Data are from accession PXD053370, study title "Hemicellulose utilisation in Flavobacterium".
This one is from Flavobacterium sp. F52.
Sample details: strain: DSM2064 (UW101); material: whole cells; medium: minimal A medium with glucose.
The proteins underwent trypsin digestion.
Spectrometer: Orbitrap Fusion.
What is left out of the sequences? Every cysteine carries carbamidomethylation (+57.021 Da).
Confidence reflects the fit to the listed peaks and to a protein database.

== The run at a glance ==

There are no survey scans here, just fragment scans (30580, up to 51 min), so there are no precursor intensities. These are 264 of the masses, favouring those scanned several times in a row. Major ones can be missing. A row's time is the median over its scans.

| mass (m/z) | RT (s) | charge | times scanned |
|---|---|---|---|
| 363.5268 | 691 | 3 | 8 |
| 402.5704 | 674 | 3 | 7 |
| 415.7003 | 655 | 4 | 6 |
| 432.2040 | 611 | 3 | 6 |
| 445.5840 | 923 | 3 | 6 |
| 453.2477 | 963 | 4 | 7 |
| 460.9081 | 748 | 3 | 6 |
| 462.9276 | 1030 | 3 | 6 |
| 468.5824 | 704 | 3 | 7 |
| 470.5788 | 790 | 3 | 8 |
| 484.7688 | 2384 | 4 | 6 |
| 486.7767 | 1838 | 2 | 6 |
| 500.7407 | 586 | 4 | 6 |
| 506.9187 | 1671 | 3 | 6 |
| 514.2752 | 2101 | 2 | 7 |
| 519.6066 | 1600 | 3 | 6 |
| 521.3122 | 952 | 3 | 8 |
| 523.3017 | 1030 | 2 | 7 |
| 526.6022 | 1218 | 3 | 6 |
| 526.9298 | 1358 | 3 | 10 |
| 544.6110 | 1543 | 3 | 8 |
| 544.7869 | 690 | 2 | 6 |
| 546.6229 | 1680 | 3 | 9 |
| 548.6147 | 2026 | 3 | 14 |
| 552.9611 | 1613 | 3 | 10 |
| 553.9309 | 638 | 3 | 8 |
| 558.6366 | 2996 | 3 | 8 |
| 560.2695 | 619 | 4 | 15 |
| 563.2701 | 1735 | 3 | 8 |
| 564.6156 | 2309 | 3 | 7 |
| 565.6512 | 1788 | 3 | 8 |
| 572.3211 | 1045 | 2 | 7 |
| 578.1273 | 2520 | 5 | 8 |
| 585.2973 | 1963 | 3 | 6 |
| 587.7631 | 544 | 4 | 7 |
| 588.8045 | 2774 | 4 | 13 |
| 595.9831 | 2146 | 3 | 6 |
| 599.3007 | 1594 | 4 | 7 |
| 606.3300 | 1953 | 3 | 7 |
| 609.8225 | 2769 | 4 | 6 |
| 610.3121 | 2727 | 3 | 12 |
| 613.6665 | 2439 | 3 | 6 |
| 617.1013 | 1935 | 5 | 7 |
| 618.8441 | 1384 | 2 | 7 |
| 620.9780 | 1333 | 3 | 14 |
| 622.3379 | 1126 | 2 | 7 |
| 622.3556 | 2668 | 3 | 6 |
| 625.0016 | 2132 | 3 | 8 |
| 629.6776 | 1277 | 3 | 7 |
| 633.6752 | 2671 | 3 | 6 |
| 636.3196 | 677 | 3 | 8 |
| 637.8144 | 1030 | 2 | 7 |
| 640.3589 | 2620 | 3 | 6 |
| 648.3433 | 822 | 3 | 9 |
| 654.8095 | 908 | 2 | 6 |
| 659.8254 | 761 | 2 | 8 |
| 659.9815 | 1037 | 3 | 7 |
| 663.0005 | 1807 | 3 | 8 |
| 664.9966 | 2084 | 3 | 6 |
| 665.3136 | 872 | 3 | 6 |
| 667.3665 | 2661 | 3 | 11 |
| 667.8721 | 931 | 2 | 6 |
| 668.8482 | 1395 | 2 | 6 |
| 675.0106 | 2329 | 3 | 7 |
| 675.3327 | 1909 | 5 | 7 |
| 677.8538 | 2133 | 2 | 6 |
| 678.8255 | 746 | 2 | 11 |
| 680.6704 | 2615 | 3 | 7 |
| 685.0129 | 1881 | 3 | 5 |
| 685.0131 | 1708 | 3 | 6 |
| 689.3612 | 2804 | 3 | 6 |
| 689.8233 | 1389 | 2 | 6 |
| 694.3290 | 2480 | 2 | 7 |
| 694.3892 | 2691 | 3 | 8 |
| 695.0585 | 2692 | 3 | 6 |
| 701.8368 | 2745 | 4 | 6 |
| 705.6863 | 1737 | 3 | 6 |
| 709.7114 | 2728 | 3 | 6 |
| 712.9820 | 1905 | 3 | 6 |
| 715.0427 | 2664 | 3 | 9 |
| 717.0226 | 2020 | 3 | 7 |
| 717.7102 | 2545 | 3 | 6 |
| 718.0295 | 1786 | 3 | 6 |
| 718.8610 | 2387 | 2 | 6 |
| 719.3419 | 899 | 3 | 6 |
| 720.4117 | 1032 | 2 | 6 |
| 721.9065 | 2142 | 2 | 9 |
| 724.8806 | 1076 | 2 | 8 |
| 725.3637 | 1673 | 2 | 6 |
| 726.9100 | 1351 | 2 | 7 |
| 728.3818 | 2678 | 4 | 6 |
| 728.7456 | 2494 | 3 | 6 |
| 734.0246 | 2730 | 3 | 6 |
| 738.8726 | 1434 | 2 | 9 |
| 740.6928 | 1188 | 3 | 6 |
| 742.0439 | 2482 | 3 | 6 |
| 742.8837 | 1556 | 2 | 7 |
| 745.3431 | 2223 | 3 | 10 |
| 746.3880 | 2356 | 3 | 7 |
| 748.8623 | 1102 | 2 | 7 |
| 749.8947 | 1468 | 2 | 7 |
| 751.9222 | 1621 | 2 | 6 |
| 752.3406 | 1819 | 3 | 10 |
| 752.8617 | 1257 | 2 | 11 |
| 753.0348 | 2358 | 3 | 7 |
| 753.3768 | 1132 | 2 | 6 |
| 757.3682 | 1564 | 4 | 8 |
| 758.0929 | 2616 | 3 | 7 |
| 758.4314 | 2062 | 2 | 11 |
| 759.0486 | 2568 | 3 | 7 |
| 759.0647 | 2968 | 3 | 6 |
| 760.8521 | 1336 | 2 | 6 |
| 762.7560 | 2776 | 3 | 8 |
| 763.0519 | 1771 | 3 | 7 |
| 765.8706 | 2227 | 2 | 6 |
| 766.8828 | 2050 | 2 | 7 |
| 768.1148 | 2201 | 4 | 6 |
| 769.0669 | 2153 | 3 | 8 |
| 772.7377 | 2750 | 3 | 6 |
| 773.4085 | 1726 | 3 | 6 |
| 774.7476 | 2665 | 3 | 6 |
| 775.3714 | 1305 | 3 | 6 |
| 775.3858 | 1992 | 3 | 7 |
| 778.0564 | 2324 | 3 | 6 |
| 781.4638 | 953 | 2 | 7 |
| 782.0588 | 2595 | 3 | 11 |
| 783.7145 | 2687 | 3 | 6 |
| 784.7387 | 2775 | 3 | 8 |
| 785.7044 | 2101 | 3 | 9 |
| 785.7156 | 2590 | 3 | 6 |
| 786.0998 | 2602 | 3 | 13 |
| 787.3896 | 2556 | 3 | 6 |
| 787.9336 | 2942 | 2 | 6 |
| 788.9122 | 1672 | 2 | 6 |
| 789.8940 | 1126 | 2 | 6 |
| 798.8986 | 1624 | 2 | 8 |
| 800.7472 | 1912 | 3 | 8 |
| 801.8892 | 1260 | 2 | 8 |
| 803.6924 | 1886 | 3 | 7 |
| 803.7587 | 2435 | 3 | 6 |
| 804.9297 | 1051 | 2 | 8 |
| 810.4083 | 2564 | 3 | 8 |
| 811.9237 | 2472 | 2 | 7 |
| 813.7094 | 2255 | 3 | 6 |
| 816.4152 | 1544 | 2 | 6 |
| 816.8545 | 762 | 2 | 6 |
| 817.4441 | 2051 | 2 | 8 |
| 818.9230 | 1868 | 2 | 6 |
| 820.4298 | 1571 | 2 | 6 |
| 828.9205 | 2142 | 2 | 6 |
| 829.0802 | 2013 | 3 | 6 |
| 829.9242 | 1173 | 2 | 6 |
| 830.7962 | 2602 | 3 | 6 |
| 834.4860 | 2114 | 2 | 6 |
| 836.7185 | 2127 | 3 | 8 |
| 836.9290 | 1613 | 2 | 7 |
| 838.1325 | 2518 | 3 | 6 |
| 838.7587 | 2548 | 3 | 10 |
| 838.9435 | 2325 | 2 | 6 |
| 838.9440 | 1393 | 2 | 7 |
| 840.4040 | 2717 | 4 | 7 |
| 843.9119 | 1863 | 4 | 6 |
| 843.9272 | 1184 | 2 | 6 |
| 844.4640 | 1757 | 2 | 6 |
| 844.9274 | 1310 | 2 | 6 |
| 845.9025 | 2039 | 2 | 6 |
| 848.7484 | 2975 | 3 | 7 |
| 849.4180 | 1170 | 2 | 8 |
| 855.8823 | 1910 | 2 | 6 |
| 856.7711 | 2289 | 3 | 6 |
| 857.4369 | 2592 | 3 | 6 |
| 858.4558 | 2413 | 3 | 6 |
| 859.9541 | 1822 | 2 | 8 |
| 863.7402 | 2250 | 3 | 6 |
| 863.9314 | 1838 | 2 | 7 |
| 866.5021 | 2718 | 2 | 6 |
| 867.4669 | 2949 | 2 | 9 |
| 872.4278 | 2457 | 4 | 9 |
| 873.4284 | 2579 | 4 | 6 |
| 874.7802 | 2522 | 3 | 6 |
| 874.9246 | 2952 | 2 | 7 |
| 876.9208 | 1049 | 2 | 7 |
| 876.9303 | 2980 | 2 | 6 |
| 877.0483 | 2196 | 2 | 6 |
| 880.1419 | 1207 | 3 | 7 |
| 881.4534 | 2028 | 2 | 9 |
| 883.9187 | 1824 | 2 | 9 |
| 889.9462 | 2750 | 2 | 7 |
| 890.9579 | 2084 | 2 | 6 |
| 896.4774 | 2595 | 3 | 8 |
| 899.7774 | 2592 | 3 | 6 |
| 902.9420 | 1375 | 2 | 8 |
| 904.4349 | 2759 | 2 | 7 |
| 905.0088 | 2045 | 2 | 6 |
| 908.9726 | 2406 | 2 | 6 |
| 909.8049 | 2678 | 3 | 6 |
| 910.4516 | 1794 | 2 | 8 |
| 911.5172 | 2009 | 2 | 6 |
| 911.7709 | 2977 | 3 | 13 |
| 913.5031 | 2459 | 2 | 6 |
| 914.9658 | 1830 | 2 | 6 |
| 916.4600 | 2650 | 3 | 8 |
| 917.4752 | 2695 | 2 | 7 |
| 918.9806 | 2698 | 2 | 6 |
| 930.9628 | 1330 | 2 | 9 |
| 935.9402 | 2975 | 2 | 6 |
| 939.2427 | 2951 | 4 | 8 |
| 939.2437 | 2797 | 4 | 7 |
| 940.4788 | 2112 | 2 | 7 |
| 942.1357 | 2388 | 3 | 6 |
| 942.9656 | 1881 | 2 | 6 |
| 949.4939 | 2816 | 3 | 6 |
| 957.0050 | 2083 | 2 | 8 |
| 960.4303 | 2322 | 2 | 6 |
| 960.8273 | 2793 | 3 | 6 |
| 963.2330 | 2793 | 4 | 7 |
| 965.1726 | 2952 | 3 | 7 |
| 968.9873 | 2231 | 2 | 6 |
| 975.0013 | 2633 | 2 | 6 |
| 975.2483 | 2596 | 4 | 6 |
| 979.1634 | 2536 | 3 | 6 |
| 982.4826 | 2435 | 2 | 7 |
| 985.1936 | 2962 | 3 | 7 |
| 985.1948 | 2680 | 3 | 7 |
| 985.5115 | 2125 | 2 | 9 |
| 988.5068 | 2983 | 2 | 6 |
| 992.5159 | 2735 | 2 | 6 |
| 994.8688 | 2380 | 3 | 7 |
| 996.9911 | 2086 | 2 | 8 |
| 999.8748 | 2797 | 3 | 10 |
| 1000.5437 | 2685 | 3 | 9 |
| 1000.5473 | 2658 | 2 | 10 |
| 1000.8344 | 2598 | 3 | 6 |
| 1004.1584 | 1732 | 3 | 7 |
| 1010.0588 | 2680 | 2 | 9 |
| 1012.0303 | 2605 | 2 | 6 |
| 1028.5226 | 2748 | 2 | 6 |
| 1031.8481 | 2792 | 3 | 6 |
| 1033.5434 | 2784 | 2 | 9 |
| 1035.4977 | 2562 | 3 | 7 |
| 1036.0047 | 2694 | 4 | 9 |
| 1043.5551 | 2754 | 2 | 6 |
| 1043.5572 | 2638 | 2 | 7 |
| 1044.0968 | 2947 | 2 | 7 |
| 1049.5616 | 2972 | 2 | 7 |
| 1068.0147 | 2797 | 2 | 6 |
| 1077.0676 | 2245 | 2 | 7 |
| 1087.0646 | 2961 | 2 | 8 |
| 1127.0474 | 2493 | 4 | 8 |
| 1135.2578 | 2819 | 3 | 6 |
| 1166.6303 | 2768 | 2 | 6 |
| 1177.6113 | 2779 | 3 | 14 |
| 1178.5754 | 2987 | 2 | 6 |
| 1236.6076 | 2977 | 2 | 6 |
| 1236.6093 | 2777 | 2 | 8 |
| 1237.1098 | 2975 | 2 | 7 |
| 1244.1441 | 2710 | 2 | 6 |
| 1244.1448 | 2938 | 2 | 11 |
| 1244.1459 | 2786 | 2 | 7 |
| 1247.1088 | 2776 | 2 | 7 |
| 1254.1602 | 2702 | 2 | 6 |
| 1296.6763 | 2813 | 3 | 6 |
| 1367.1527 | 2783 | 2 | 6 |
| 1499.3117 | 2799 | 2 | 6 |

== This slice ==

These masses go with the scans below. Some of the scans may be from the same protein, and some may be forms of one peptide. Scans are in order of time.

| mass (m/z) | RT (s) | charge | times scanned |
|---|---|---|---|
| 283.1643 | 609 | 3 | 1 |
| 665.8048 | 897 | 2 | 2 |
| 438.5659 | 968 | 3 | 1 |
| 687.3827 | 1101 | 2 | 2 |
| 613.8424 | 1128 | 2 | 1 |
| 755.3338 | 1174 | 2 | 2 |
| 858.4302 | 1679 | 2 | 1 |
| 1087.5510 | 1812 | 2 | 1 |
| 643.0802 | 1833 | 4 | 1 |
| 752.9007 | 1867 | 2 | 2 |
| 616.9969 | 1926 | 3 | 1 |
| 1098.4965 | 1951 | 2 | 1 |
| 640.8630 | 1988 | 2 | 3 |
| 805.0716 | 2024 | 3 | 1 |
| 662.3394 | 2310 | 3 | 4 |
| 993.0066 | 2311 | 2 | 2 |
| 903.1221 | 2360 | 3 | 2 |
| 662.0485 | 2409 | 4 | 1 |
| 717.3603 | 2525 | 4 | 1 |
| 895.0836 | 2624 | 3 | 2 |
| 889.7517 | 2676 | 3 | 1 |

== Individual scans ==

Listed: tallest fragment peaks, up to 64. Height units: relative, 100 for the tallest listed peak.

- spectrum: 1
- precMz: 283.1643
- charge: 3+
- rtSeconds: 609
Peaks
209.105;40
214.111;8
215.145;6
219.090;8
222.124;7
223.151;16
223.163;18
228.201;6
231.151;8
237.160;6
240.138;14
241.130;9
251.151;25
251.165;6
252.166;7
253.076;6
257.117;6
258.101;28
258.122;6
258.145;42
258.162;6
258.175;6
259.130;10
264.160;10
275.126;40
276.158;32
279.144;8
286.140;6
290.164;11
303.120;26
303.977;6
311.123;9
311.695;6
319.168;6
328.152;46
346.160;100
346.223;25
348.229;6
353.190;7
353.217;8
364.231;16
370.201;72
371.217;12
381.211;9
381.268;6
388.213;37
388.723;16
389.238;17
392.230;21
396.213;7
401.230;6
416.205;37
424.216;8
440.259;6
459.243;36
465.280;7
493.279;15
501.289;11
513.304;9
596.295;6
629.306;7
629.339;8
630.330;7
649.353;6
Top hit: AHHLLEK
Certainty: confident
Close rivals: none found
Source protein: argininosuccinate synthase (argG, A0AAC9D402, Flavobacterium anhuiense)
Interpreted peaks: 209.105 [b_2], 258.145 [y_2-H2O], 259.130 [y_2-NH3], 276.158 [y_2], 328.152 [b_3-H2O], 346.160 [b_3], 364.231 [int(HLL)], 388.723 [y_6^2+], 389.238 [y_3], 459.243 [b_4], 501.289 [int(HHLL)]

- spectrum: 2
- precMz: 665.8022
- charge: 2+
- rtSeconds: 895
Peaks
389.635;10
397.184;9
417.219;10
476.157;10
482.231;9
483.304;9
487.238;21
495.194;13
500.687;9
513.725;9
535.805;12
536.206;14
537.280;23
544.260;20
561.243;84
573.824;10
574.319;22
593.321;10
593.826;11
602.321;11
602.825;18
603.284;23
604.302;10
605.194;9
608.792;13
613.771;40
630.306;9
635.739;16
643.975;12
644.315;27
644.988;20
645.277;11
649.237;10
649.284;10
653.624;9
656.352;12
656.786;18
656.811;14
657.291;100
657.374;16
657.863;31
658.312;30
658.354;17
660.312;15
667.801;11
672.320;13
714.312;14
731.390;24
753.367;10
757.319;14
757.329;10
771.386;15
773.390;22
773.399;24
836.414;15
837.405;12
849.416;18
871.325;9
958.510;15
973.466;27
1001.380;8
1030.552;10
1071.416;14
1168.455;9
Top hit: NENHFDNEALK
Certainty: confident
Close rivals: none found
Interpreted peaks: 487.238 [y_8^2+], 495.194 [b_4], 500.687 [b_8^2+], 536.206 [b_9^2+], 544.260 [y_9^2+], 574.319 [y_5], 608.792 [y_10^2+], 656.811 [parent-H2O^2+], 657.291 [parent-NH3^2+], 672.320 [y_6-NH3], 836.414 [y_7], 871.325 [b_7], 973.466 [y_8], 1071.416 [b_9]

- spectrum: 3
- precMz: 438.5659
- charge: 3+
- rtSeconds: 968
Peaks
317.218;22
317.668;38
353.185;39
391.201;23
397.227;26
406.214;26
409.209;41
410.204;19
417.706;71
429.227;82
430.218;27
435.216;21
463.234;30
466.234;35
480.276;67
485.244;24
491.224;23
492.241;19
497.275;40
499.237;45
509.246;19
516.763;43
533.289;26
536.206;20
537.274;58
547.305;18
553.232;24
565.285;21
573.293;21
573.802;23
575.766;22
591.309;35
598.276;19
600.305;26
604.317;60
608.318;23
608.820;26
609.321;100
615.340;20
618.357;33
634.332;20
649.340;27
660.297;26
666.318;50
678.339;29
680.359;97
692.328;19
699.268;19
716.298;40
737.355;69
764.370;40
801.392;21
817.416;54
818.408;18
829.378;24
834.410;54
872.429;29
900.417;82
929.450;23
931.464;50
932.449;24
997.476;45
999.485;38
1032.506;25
Top hit: PALTNHAEYVAK
Certainty: confident
Close rivals: none found
Interpreted peaks: 317.218 [y_3], 317.668 [b_6^2+], 353.185 [b_7^2+], 406.214 [y_11^3+], 409.209 [y_7^2+], 417.706 [b_8^2+], 466.234 [y_8^2+], 480.276 [y_4], 497.275 [b_5], 499.237 [b_9^2+], 516.763 [y_9^2+], 573.293 [y_10^2+], 591.309 [y_5-H2O], 600.305 [y_11-NH3^2+], 608.820 [y_11^2+], 609.321 [y_5], 634.332 [b_6], 680.359 [y_6], 817.416 [y_7], 834.410 [b_8], 931.464 [y_8], 997.476 [b_9], 1032.506 [y_9]

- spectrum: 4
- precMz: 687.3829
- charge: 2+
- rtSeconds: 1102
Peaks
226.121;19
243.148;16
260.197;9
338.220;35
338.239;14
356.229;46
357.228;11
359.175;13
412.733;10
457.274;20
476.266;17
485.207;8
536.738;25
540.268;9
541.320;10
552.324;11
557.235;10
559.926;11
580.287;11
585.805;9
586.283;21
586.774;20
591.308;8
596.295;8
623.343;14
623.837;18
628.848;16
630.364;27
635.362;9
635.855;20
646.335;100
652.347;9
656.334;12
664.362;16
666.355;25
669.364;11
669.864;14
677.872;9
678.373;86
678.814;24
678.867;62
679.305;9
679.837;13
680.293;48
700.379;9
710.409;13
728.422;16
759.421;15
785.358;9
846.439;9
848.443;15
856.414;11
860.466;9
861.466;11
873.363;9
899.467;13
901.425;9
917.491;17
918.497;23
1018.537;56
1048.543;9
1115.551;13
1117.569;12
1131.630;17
Top hit: NKLTGTIPESVSK
Certainty: confident
Close rivals: none found
Interpreted peaks: 226.121 [b_2-NH3], 243.148 [b_2], 338.220 [b_3-H2O], 356.229 [b_3], 457.274 [b_4], 630.364 [y_12^2+], 646.335 [y_6], 678.373 [parent-H2O^2+], 678.867 [parent-NH3^2+], 710.409 [b_7-H2O], 728.422 [b_7], 759.421 [y_7], 860.466 [y_8], 899.467 [y_9-H2O], 917.491 [y_9], 1018.537 [y_10], 1131.630 [y_11]

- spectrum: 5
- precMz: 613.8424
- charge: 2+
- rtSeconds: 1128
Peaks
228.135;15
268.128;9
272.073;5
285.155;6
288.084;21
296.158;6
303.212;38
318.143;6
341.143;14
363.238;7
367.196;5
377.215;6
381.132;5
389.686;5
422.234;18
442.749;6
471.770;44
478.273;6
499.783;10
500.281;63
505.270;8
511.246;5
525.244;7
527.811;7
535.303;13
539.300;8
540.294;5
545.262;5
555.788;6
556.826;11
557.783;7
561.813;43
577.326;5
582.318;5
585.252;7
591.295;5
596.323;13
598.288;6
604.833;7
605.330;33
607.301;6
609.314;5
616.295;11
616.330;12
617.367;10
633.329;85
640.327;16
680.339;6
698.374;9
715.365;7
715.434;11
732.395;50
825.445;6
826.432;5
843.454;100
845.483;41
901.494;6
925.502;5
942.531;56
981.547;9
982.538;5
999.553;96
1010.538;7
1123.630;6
Top hit: NLGPLVNTDKR
Certainty: confident
Close rivals: none found
Interpreted peaks: 228.135 [b_2], 268.128 [b_3-NH3], 285.155 [b_3], 303.212 [y_2], 471.770 [y_8^2+], 500.281 [y_9^2+], 556.826 [y_10^2+], 577.326 [b_6-NH3], 604.833 [parent-H2O^2+], 605.330 [parent-NH3^2+], 616.295 [y_5-NH3], 633.329 [y_5], 640.327 [int(PLVNTD)], 715.365 [y_6-NH3], 732.395 [y_6], 845.483 [y_7], 925.502 [y_8-NH3], 942.531 [y_8], 981.547 [y_9-H2O], 982.538 [y_9-NH3], 999.553 [y_9]

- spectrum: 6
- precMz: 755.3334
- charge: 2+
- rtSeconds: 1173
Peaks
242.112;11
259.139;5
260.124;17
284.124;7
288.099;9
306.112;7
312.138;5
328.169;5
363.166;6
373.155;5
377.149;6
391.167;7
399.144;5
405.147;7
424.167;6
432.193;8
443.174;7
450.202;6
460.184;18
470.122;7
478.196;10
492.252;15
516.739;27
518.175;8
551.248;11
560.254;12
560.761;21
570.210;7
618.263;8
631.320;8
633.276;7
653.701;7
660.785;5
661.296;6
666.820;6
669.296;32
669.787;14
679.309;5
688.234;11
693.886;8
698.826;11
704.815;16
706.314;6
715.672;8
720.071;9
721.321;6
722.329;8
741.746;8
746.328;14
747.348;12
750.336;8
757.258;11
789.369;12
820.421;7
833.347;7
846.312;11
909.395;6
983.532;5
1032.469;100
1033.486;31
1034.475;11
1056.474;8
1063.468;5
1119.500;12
Top hit: TASMSPDVNDPGYR
Certainty: confident
Close rivals: none found
Source protein: 5-methyltetrahydrofolate--homocysteine methyltransferase (SAMN02927916_0422, A0ABY0L834, Flavobacterium anhuiense)
Interpreted peaks: 242.112 [b_3-H2O], 260.124 [b_3], 288.099 [int(SMS-H2O)], 306.112 [int(SMS)], 363.166 [a_4], 373.155 [b_4-H2O], 377.149 [int(ASMS)], 391.167 [b_4], 450.202 [a_5], 460.184 [b_5-H2O], 478.196 [b_5], 492.252 [y_4], 516.739 [y_9^2+], 551.248 [y_10-H2O^2+], 560.254 [y_10^2+], 660.785 [y_12-NH3^2+], 669.296 [y_12^2+], 704.815 [y_13^2+], 721.321 [y_6], 746.328 [parent-H2O^2+], 1032.469 [y_9], 1119.500 [y_10]

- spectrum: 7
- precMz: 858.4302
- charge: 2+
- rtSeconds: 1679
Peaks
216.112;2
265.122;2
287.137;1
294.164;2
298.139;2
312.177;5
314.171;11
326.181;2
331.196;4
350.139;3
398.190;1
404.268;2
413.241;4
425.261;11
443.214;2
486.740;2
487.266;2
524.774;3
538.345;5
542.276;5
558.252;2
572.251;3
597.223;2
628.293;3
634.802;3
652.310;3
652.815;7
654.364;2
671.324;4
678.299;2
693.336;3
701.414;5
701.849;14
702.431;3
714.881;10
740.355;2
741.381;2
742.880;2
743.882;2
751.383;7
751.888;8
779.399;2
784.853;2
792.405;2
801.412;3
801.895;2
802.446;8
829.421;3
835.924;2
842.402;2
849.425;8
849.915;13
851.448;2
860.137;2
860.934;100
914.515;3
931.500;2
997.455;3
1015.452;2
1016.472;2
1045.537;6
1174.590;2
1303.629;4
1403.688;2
Top hit: DVVVEENETYIIHR
Certainty: confident
Close rivals: none found
Interpreted peaks: 312.177 [y_2], 314.171 [b_3], 413.241 [b_4], 425.261 [y_3], 538.345 [y_4], 542.276 [b_5], 652.310 [y_10^2+], 671.324 [b_6], 693.336 [y_11-NH3^2+], 701.414 [y_5], 701.849 [y_11^2+], 742.880 [y_12-NH3^2+], 751.383 [y_12^2+], 751.888 [y_12^2+ iso1], 792.405 [y_13-NH3^2+], 802.446 [y_6], 849.425 [parent-H2O^2+], 849.915 [parent-NH3^2+], 931.500 [y_7], 997.455 [b_9-H2O], 1015.452 [b_9], 1045.537 [y_8], 1174.590 [y_9], 1303.629 [y_10]

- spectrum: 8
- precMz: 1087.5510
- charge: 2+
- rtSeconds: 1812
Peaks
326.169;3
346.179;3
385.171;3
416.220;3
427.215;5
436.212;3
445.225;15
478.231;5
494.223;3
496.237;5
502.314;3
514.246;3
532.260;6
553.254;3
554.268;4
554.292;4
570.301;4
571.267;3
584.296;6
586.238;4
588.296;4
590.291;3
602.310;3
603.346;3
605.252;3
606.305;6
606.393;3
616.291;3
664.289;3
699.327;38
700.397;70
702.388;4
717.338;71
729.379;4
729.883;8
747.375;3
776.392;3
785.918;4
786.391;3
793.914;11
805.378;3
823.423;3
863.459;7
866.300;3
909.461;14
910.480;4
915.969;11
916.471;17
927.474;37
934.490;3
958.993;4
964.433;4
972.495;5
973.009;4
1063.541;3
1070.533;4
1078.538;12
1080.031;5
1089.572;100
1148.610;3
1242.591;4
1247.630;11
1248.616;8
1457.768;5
Top hit: ETLTSGQPLPSEAYPSQLQK
Certainty: confident
Close rivals: none found
Source protein: argininosuccinate synthase (argG, A0AAC9D402, Flavobacterium anhuiense)
Interpreted peaks: 326.169 [b_3-H2O], 385.171 [int(PSEA)], 427.215 [b_4-H2O], 445.225 [b_4], 514.246 [b_5-H2O], 532.260 [b_5], 554.292 [int(PSQLQ)], 571.267 [b_6-H2O], 603.346 [y_5], 699.327 [b_7-H2O], 700.397 [y_6], 717.338 [b_7], 729.379 [y_13^2+], 863.459 [y_7], 909.461 [b_9-H2O], 915.969 [y_17^2+], 916.471 [y_8-H2O], 927.474 [b_9], 934.490 [y_8], 972.495 [y_18^2+], 1063.541 [y_9], 1078.538 [parent-H2O^2+], 1247.630 [y_11], 1457.768 [y_13]

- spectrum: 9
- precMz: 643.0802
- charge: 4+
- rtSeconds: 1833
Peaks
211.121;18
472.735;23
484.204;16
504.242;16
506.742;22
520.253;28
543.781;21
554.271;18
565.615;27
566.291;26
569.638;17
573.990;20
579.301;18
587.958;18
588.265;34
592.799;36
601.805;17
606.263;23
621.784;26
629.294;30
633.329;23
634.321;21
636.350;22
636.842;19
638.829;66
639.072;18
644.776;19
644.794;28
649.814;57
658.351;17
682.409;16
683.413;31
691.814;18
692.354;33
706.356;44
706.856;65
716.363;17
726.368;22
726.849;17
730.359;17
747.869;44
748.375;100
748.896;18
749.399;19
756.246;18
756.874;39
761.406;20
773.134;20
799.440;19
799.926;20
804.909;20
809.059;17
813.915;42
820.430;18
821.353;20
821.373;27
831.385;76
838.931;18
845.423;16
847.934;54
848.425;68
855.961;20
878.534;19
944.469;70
Top hit: RAYELGSAQHANLTILDKYYDK
Certainty: confident
Close rivals: none found
Source protein: argininosuccinate synthase (argG, A0AAC9D402, Flavobacterium anhuiense)
Interpreted peaks: 211.121 [b_2-NH3], 472.735 [y_7^2+], 520.253 [b_4], 588.265 [y_4], 592.799 [b_11^2+], 633.329 [b_5], 636.350 [y_10^2+], 638.829 [parent-NH3^4+], 649.814 [b_12^2+], 706.356 [b_13^2+], 706.856 [b_13^2+ iso1], 716.363 [y_5], 747.869 [b_14-H2O^2+], 748.375 [b_14-NH3^2+], 756.874 [b_14^2+], 804.909 [b_15-NH3^2+], 820.430 [a_8], 831.385 [y_6], 848.425 [b_8], 944.469 [y_7]

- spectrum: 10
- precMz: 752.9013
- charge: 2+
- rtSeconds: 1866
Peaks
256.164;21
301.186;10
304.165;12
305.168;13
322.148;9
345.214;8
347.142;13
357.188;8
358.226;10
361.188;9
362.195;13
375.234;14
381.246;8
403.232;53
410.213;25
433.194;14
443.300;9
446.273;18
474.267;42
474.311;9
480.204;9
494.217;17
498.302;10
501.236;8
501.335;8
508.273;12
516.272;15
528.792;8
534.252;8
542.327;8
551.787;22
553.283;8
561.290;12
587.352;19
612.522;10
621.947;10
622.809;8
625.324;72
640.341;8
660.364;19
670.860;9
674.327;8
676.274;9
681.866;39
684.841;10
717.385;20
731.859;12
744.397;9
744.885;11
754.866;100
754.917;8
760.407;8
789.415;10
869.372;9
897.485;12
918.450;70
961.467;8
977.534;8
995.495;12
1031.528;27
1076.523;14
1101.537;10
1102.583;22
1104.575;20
Top hit: AALFAIEEVKEER
Certainty: confident
Close rivals: none found
Source protein: 5-methyltetrahydrofolate--homocysteine methyltransferase (SAMN02927916_0422, A0ABY0L834, Flavobacterium anhuiense)
Interpreted peaks: 256.164 [b_3], 304.165 [y_2], 375.234 [a_4], 403.232 [b_4], 446.273 [a_5], 474.267 [b_5], 516.272 [y_8^2+], 551.787 [y_9^2+], 561.290 [y_4], 587.352 [b_6], 625.324 [y_10^2+], 660.364 [y_5], 681.866 [y_11^2+], 717.385 [y_12^2+], 744.397 [parent-NH3^2+], 789.415 [y_6], 918.450 [y_7], 1031.528 [y_8], 1102.583 [y_9]

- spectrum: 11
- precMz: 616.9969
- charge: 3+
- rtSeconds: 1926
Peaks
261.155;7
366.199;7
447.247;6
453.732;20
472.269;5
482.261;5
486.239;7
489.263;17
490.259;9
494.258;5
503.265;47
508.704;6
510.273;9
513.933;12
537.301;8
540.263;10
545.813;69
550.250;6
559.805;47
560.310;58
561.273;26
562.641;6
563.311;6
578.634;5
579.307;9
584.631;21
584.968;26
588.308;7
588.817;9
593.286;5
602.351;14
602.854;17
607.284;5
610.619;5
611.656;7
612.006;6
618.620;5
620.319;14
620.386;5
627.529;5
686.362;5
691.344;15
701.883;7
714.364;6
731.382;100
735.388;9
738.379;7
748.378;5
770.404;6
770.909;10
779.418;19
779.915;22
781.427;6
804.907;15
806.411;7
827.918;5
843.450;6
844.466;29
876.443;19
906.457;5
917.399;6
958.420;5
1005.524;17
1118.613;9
Top hit: YKEEKLDVILGGGWNK
Certainty: confident
Close rivals: none found
Interpreted peaks: 261.155 [y_2], 366.199 [y_7^2+], 453.732 [b_7^2+], 472.269 [y_9^2+], 494.258 [b_8-H2O^2+], 503.265 [b_8^2+], 550.250 [b_4], 559.805 [b_9^2+], 560.310 [b_9^2+ iso1], 561.273 [y_5], 562.641 [y_15^3+], 701.883 [b_13^2+], 714.364 [y_7-NH3], 731.382 [y_7], 770.404 [y_14-H2O^2+], 770.909 [y_14-NH3^2+], 779.418 [y_14^2+], 779.915 [y_14^2+ iso1], 844.466 [y_8], 906.457 [b_7], 1005.524 [b_8], 1118.613 [b_9]

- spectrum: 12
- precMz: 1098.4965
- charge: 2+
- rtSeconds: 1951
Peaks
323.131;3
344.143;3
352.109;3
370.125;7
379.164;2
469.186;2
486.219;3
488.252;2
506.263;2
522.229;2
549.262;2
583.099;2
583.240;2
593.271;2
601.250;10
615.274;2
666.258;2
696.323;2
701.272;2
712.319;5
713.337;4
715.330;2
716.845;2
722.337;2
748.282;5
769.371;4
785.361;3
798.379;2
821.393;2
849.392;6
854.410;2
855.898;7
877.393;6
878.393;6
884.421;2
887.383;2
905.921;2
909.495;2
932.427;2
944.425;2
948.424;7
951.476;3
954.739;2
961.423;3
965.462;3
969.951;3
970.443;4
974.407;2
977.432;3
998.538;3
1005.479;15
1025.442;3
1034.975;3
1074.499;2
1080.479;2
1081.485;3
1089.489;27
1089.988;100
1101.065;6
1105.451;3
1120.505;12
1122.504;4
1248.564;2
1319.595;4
Top hit: QEEVDYLAQN(deam)GVHYSWEK
Certainty: confident
Close rivals: none found
Source protein: a variant or close relative of argininosuccinate synthase (argG, A0AAC9D402, Flavobacterium anhuiense)
Interpreted peaks: 344.143 [int(EVD)], 370.125 [b_3-NH3], 469.186 [b_4-NH3], 486.219 [b_4], 549.262 [y_4], 583.240 [b_5-H2O], 601.250 [b_5], 712.319 [y_5], 716.845 [y_12^2+], 798.379 [y_13^2+], 849.392 [y_6], 855.898 [y_14^2+], 877.393 [b_7], 878.393 [b_7 iso1], 948.424 [b_8], 961.423 [y_16-NH3^2+], 969.951 [y_16^2+], 1005.479 [y_8], 1025.442 [b_17^2+], 1089.489 [parent-H2O^2+], 1089.988 [parent-NH3^2+], 1120.505 [y_9], 1248.564 [y_10], 1319.595 [y_11]

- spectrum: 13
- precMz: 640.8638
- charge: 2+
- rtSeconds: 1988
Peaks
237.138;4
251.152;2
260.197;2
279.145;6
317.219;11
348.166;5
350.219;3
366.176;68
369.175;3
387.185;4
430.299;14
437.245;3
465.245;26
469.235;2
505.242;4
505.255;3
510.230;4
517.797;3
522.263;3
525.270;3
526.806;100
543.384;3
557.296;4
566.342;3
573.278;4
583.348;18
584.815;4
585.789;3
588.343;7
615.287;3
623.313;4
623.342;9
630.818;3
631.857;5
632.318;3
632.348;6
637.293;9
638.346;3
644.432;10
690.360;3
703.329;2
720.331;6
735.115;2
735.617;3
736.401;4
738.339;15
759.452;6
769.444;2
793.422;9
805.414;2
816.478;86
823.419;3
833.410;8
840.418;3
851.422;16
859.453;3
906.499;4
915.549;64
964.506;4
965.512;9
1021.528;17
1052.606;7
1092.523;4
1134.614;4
Top hit: DIHVGDTIIGIK
Certainty: confident
Close rivals: none found
Source protein: argininosuccinate synthase (argG, A0AAC9D402, Flavobacterium anhuiense)
Interpreted peaks: 260.197 [y_2], 317.219 [y_3], 348.166 [b_3-H2O], 350.219 [int(IHV)], 366.176 [b_3], 387.185 [int(GDTI)], 430.299 [y_4], 465.245 [b_4], 517.797 [y_10-H2O^2+], 522.263 [b_5], 526.806 [y_10^2+], 543.384 [y_5], 583.348 [y_11^2+], 631.857 [parent-H2O^2+], 632.348 [parent-NH3^2+], 637.293 [b_6], 644.432 [y_6], 720.331 [b_7-H2O], 738.339 [b_7], 759.452 [y_7], 816.478 [y_8], 833.410 [b_8-H2O], 851.422 [b_8], 915.549 [y_9], 964.506 [b_9], 1021.528 [b_10], 1052.606 [y_10], 1134.614 [b_11]

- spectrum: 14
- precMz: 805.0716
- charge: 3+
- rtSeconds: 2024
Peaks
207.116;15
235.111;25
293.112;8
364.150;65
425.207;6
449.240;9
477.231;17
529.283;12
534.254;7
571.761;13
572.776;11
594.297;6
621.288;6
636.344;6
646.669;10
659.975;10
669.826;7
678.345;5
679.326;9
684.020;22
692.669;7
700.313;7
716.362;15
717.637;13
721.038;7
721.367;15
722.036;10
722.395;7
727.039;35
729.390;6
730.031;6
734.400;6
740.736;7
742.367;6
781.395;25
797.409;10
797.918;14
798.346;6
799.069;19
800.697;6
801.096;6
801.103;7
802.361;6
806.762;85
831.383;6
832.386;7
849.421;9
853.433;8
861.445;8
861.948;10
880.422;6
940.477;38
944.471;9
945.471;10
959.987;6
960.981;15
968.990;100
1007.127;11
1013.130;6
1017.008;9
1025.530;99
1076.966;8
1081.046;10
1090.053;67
Compared with scan 9, this peptide measures about 156.10 Da lighter. Recurring here: scan 9's y_5, y_6, y_7 and y_10^2+. Moved by the same mass, divided by the ion's charge: that scan's b_4 to 364.150 (b_3 here), b_5 to 477.231 (b_4 here), b_12^2+ to 571.761 (b_11^2+ here).
Top hit: AYELGSAQHANLTILDKYYDK
Certainty: confident
Close rivals: none found
Source protein: argininosuccinate synthase (argG, A0AAC9D402, Flavobacterium anhuiense)
Interpreted peaks: 207.116 [a_2], 235.111 [b_2], 293.112 [int(YE)], 364.150 [b_3], 425.207 [y_3], 449.240 [a_4], 477.231 [b_4], 529.283 [y_8^2+], 534.254 [b_5], 571.761 [b_11^2+], 621.288 [b_6], 636.344 [y_10^2+], 669.826 [b_13-H2O^2+], 684.020 [y_18^3+], 716.362 [y_5], 727.039 [y_19^3+], 781.395 [y_20^3+], 797.409 [y_13^2+], 797.918 [y_13^2+ iso1], 799.069 [parent-H2O^3+], 802.361 [b_8-H2O], 831.383 [y_6], 849.421 [b_16^2+], 861.445 [y_14^2+], 861.948 [y_14^2+ iso1], 940.477 [y_16^2+], 944.471 [y_7], 945.471 [y_7 iso1], 959.987 [y_17-H2O^2+], 968.990 [y_17^2+], 1017.008 [y_18-NH3^2+], 1025.530 [y_18^2+], 1081.046 [y_19-H2O^2+], 1090.053 [y_19^2+]

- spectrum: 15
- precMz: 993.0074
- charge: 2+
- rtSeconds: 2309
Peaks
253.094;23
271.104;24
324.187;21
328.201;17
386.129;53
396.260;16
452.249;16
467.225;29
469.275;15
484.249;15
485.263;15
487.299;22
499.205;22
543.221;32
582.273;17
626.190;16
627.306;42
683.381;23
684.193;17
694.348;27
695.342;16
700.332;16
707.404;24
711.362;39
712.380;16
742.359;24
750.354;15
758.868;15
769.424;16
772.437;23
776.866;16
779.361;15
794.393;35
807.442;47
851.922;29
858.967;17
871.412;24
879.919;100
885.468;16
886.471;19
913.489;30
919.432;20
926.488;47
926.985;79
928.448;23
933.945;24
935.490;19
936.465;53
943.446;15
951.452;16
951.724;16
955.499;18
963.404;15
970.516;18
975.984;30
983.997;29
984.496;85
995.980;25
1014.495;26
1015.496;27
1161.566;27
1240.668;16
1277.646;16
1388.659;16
Top hit: ILGNAQNIFSSVNKLDHD
Certainty: confident
Close rivals: none found
Source protein: argininosuccinate synthase (argG, A0AAC9D402, Flavobacterium anhuiense)
Interpreted peaks: 253.094 [y_2-H2O], 271.104 [y_2], 386.129 [y_3], 452.249 [b_5-NH3], 469.275 [b_5], 499.205 [y_4], 627.306 [y_5], 694.348 [b_7-NH3], 750.354 [y_13-NH3^2+], 758.868 [y_13^2+], 794.393 [y_14^2+], 807.442 [b_8-NH3], 871.412 [y_16-NH3^2+], 879.919 [y_16^2+], 926.488 [b_17^2+], 926.985 [b_17^2+ iso1], 936.465 [y_17^2+], 983.997 [parent-H2O^2+], 984.496 [parent-NH3^2+], 1014.495 [y_9], 1015.496 [y_9 iso1], 1161.566 [y_10], 1388.659 [y_12]

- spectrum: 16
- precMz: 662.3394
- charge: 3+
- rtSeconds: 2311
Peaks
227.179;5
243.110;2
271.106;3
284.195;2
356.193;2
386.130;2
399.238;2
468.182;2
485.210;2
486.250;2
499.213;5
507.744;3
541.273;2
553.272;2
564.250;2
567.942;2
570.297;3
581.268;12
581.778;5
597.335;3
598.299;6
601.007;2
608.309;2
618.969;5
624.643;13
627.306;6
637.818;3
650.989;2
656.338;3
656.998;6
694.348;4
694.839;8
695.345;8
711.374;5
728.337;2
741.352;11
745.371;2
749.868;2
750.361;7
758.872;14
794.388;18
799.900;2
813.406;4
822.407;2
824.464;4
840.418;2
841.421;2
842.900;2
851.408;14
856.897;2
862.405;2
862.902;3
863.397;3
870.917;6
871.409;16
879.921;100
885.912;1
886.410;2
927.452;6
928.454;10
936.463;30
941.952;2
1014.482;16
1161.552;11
Same neutral mass as scan 15, in a different charge state and at about the same time. Shared peaks include scan 15's y_4, y_5, y_9, y_10, y_13^2+, y_14^2+, y_16^2+ and y_17^2+.
Top hit: ILGNAQNIFSSVNKLDHD
Certainty: confident
Close rivals: none found
Source protein: argininosuccinate synthase (argG, A0AAC9D402, Flavobacterium anhuiense)
Interpreted peaks: 243.110 [int(QN)], 271.106 [y_2], 284.195 [b_3], 356.193 [int(QNI)], 386.130 [y_3], 499.213 [y_4], 507.744 [y_9^2+], 567.942 [y_15^3+], 597.335 [b_6], 624.643 [y_17^3+], 627.306 [y_5], 637.818 [y_11^2+], 656.338 [parent-H2O^3+], 694.348 [b_7-NH3], 694.839 [y_12^2+], 695.345 [y_12^2+ iso1], 711.374 [b_7], 741.352 [y_6], 749.868 [y_13-H2O^2+], 750.361 [y_13-NH3^2+], 758.872 [y_13^2+], 794.388 [y_14^2+], 822.407 [y_7-H2O], 824.464 [b_8], 840.418 [y_7], 842.900 [y_15-NH3^2+], 851.408 [y_15^2+], 870.917 [y_16-H2O^2+], 871.409 [y_16-NH3^2+], 879.921 [y_16^2+], 927.452 [y_8], 936.463 [y_17^2+], 1014.482 [y_9], 1161.552 [y_10]

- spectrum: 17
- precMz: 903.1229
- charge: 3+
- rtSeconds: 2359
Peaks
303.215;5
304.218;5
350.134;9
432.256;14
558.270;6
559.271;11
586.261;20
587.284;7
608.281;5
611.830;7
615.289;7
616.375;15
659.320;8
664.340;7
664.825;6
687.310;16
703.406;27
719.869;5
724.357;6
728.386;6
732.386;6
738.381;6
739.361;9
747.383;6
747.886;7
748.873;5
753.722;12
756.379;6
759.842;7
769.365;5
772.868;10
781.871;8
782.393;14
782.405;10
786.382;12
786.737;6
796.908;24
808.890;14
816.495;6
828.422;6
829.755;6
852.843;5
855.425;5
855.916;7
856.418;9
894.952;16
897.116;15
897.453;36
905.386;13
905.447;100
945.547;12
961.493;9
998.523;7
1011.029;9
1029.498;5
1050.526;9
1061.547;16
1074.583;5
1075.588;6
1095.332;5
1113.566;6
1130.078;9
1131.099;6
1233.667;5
Top hit: GYEVHTVLVDTGGFSAEELSAIEKR
Certainty: confident
Close rivals: none found
Source protein: argininosuccinate synthase (argG, A0AAC9D402, Flavobacterium anhuiense)
Interpreted peaks: 303.215 [y_2], 350.134 [b_3], 432.256 [y_3], 558.270 [a_5], 586.261 [b_5], 616.375 [y_5], 664.825 [b_13^2+], 687.310 [b_6], 703.406 [y_6], 738.381 [y_14-H2O^2+], 747.383 [y_14^2+], 747.886 [y_14^2+ iso1], 772.868 [b_15-H2O^2+], 781.871 [b_15^2+], 786.382 [b_7], 816.495 [y_7], 855.425 [y_16^2+], 897.116 [parent-H2O^3+], 897.453 [parent-NH3^3+], 945.547 [y_8], 961.493 [y_18^2+], 998.523 [b_9], 1011.029 [y_19^2+], 1061.547 [y_20^2+], 1074.583 [y_9], 1075.588 [y_9 iso1], 1113.566 [b_10], 1130.078 [y_21^2+]

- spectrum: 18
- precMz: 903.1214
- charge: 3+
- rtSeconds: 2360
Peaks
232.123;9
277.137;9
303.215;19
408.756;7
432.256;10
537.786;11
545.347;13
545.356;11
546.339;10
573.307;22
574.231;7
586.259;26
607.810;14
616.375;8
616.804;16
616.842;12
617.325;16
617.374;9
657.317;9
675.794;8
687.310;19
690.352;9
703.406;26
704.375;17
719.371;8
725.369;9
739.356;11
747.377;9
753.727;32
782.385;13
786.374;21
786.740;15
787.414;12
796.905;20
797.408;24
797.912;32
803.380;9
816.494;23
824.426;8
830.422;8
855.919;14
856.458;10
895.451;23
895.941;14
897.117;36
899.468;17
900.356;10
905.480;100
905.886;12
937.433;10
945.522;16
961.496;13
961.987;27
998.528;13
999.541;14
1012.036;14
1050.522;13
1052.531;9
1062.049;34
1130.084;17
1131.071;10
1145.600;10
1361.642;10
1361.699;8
The same precursor as scan 17 and at about the same time. The peaks in common include scan 17's y_2, y_3, y_5, y_6, y_7, y_14^2+, y_18^2+ and y_21^2+.
Top hit: GYEVHTVLVDTGGFSAEELSAIEKR
Certainty: confident
Close rivals: none found
Source protein: argininosuccinate synthase (argG, A0AAC9D402, Flavobacterium anhuiense)
Interpreted peaks: 303.215 [y_2], 408.756 [y_7^2+], 432.256 [y_3], 537.786 [y_9^2+], 545.347 [y_4], 573.307 [y_10^2+], 586.259 [b_5], 607.810 [b_11^2+], 616.375 [y_5], 687.310 [b_6], 690.352 [y_12^2+], 703.406 [y_6], 747.377 [y_14^2+], 786.374 [b_7], 797.912 [y_15^2+], 816.494 [y_7], 895.941 [y_17-H2O^2+], 897.117 [parent-H2O^3+], 899.468 [b_8], 937.433 [b_18-H2O^2+], 945.522 [y_8], 961.496 [y_18^2+], 998.528 [b_9], 1052.531 [y_20-H2O^2+], 1130.084 [y_21^2+], 1145.600 [y_10], 1361.699 [y_12-H2O]

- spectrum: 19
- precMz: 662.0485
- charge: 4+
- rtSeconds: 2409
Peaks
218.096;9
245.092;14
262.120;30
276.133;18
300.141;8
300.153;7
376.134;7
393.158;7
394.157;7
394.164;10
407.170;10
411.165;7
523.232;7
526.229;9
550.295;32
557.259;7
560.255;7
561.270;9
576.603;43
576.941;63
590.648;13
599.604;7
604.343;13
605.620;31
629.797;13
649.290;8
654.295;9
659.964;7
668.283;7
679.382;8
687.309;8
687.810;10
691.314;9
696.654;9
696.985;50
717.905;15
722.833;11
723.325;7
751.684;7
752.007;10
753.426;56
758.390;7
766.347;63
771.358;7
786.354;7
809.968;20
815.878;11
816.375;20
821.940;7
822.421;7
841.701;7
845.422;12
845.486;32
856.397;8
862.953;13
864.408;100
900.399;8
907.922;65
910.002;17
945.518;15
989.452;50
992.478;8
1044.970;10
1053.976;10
Top hit: FNMFQYSPVSADHEFSAHFIDR
Certainty: confident
Close rivals: none found
Interpreted peaks: 245.092 [b_2-NH3], 262.120 [b_2], 276.133 [int(FQ)], 376.134 [b_3-NH3], 393.158 [b_3], 407.170 [int(MFQ)], 526.229 [int(FQYS)], 550.295 [y_4], 561.270 [y_9^2+], 576.603 [y_15^3+], 576.941 [y_15^3+ iso1], 605.620 [y_16^3+], 629.797 [y_10^2+], 659.964 [y_17^3+], 668.283 [b_5], 687.309 [y_11^2+], 687.810 [y_11^2+ iso1], 722.833 [y_12^2+], 751.684 [y_19^3+], 758.390 [y_6], 766.347 [y_13^2+], 815.878 [y_14^2+], 816.375 [y_14^2+ iso1], 845.422 [y_7], 864.408 [y_15^2+], 907.922 [y_16^2+], 989.452 [y_17^2+], 992.478 [y_8], 1044.970 [y_18-NH3^2+]

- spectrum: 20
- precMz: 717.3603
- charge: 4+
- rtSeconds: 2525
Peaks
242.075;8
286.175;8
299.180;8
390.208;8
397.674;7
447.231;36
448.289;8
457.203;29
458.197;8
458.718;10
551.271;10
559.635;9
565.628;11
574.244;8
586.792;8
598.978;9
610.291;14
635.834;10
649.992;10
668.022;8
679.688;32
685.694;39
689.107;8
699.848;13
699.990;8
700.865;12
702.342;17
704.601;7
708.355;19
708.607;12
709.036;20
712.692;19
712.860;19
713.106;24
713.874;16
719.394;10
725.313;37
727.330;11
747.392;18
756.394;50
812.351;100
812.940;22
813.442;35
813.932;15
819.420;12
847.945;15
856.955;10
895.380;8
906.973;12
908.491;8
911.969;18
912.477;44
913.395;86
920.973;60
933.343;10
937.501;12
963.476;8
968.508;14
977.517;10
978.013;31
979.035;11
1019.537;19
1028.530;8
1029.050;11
Top hit: EKWILDRNDVEILSEITSDYGQSR
Certainty: probable
Close rivals: none found
Interpreted peaks: 390.208 [y_3], 397.674 [y_7-H2O^2+], 447.231 [y_4], 457.203 [y_8^2+], 610.291 [y_5], 685.694 [b_17^3+], 699.848 [b_11^2+], 712.860 [parent-H2O^4+], 713.106 [parent-NH3^4+], 725.313 [y_6], 747.392 [b_12-H2O^2+], 756.394 [b_12^2+], 812.351 [y_7], 812.940 [b_13^2+], 813.442 [b_13^2+ iso1], 847.945 [b_14-NH3^2+], 895.380 [y_8-H2O], 911.969 [b_15-H2O^2+], 913.395 [y_8], 920.973 [b_15^2+], 968.508 [b_16-H2O^2+], 977.517 [b_16^2+], 1019.537 [b_17-NH3^2+]

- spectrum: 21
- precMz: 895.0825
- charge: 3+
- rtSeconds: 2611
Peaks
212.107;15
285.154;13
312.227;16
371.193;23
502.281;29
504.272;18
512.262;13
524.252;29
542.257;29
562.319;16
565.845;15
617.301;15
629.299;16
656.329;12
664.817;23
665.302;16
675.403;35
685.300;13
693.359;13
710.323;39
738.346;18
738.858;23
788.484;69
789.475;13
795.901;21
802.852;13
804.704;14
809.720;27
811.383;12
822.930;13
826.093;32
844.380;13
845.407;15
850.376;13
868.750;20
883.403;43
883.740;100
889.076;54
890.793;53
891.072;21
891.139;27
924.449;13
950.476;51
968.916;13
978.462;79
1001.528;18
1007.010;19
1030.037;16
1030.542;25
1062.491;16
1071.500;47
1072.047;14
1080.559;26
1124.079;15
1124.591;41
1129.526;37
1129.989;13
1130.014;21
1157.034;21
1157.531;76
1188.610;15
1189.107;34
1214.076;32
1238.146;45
Top hit: EQLGNWYGM(ox)LFHEGQFLDPVMR
Certainty: probable
Close rivals: none found
Source protein: argininosuccinate synthase (argG, A0AAC9D402, Flavobacterium anhuiense)
Interpreted peaks: 285.154 [int(LGN)], 371.193 [b_3], 502.281 [y_4], 524.252 [b_5-H2O], 542.257 [b_5], 710.323 [b_6-H2O], 802.852 [b_13-NH3^2+], 889.076 [parent-H2O^3+], 968.916 [b_16-NH3^2+], 978.462 [y_16^2+], 1062.491 [y_17-H2O^2+], 1071.500 [y_17^2+], 1157.034 [y_19^2+]

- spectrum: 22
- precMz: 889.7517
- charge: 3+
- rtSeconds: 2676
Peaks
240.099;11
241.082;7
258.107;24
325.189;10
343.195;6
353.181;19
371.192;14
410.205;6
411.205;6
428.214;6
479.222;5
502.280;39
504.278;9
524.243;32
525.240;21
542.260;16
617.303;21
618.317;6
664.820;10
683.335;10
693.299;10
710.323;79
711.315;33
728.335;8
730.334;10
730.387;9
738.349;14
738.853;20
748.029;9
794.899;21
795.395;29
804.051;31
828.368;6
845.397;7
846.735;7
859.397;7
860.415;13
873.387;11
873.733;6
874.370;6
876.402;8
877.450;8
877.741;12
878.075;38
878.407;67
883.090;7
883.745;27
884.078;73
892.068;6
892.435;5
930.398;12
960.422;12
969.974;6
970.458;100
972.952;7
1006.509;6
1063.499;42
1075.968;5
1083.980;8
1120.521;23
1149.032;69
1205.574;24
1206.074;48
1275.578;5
Relative to scan 21, the neutral mass is about 15.99 Da lighter. Recurring here: scan 21's b_3, b_5 and y_4. Moved by the same mass, divided by the ion's charge: that scan's y_16^2+ to 970.458, y_17^2+ to 1063.499, y_19^2+ to 1149.032.
Top hit: EQLGNWYGMLFHEGQFLDPVMR
Certainty: confident
Close rivals: none found
Source protein: argininosuccinate synthase (argG, A0AAC9D402, Flavobacterium anhuiense)
Interpreted peaks: 240.099 [b_2-H2O], 241.082 [b_2-NH3], 258.107 [b_2], 343.195 [a_3], 353.181 [b_3-H2O], 371.192 [b_3], 410.205 [b_4-H2O], 428.214 [b_4], 502.280 [y_4], 524.243 [b_5-H2O], 542.260 [b_5], 617.303 [y_5], 664.820 [y_11^2+], 710.323 [b_6-H2O], 711.315 [b_6-NH3], 728.335 [b_6], 730.334 [b_12-NH3^2+], 730.387 [y_6], 738.349 [y_12^2+], 738.853 [y_12^2+ iso1], 794.899 [y_13^2+], 795.395 [y_13^2+ iso1], 804.051 [y_20^3+], 846.735 [y_21^3+], 860.415 [y_14^2+], 873.387 [b_7-H2O], 874.370 [b_7-NH3], 877.450 [y_7], 883.745 [parent-H2O^3+], 884.078 [parent-NH3^3+], 930.398 [b_8-H2O], 960.422 [b_16-H2O^2+], 970.458 [y_16^2+], 1063.499 [y_17^2+], 1120.521 [y_18^2+], 1149.032 [y_19^2+], 1205.574 [y_20^2+], 1206.074 [y_20^2+ iso1]

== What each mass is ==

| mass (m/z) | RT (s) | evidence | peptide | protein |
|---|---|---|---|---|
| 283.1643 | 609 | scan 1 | AHHLLEK | argG |
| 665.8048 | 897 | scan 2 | NENHFDNEALK | - |
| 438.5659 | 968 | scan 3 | PALTNHAEYVAK | - |
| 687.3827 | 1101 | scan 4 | NKLTGTIPESVSK | - |
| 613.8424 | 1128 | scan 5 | NLGPLVNTDKR | - |
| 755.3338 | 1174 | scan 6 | TASMSPDVNDPGYR | 5-methyltetrahydrofolate--homocysteine methyltransferase (A0ABY0L834) |
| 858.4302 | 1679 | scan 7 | DVVVEENETYIIHR | - |
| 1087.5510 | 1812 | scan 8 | ETLTSGQPLPSEAYPSQLQK | argG |
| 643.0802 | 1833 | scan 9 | RAYELGSAQHANLTILDKYYDK | argG |
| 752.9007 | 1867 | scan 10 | AALFAIEEVKEER | 5-methyltetrahydrofolate--homocysteine methyltransferase (A0ABY0L834) |
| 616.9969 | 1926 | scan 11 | YKEEKLDVILGGGWNK | - |
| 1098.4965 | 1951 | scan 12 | QEEVDYLAQN(deam)GVHYSWEK | a variant or close relative of argG |
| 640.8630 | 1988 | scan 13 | DIHVGDTIIGIK | argG |
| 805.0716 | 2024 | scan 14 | AYELGSAQHANLTILDKYYDK | argG |
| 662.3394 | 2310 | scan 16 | ILGNAQNIFSSVNKLDHD | argG |
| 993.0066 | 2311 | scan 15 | ILGNAQNIFSSVNKLDHD | argG |
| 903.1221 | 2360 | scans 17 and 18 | GYEVHTVLVDTGGFSAEELSAIEKR | argG |
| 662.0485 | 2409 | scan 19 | FNMFQYSPVSADHEFSAHFIDR | - |
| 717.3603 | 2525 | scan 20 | EKWILDRNDVEILSEITSDYGQSR | - |
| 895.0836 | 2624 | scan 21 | EQLGNWYGM(ox)LFHEGQFLDPVMR | argG |
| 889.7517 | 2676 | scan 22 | EQLGNWYGMLFHEGQFLDPVMR | argG |

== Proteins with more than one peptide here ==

- Scans 1, 8, 9, 12, 13, 14, 15, 16, 17, 18, 21 and 22: 9 peptides of argininosuccinate synthase (argG, A0AAC9D402, Flavobacterium anhuiense) or of its close relatives.
- Scans 6 and 10: 2 peptides of 5-methyltetrahydrofolate--homocysteine methyltransferase (SAMN02927916_0422, A0ABY0L834, Flavobacterium anhuiense). These scans cover residues 136-149 and 188-200 of its 334 residues.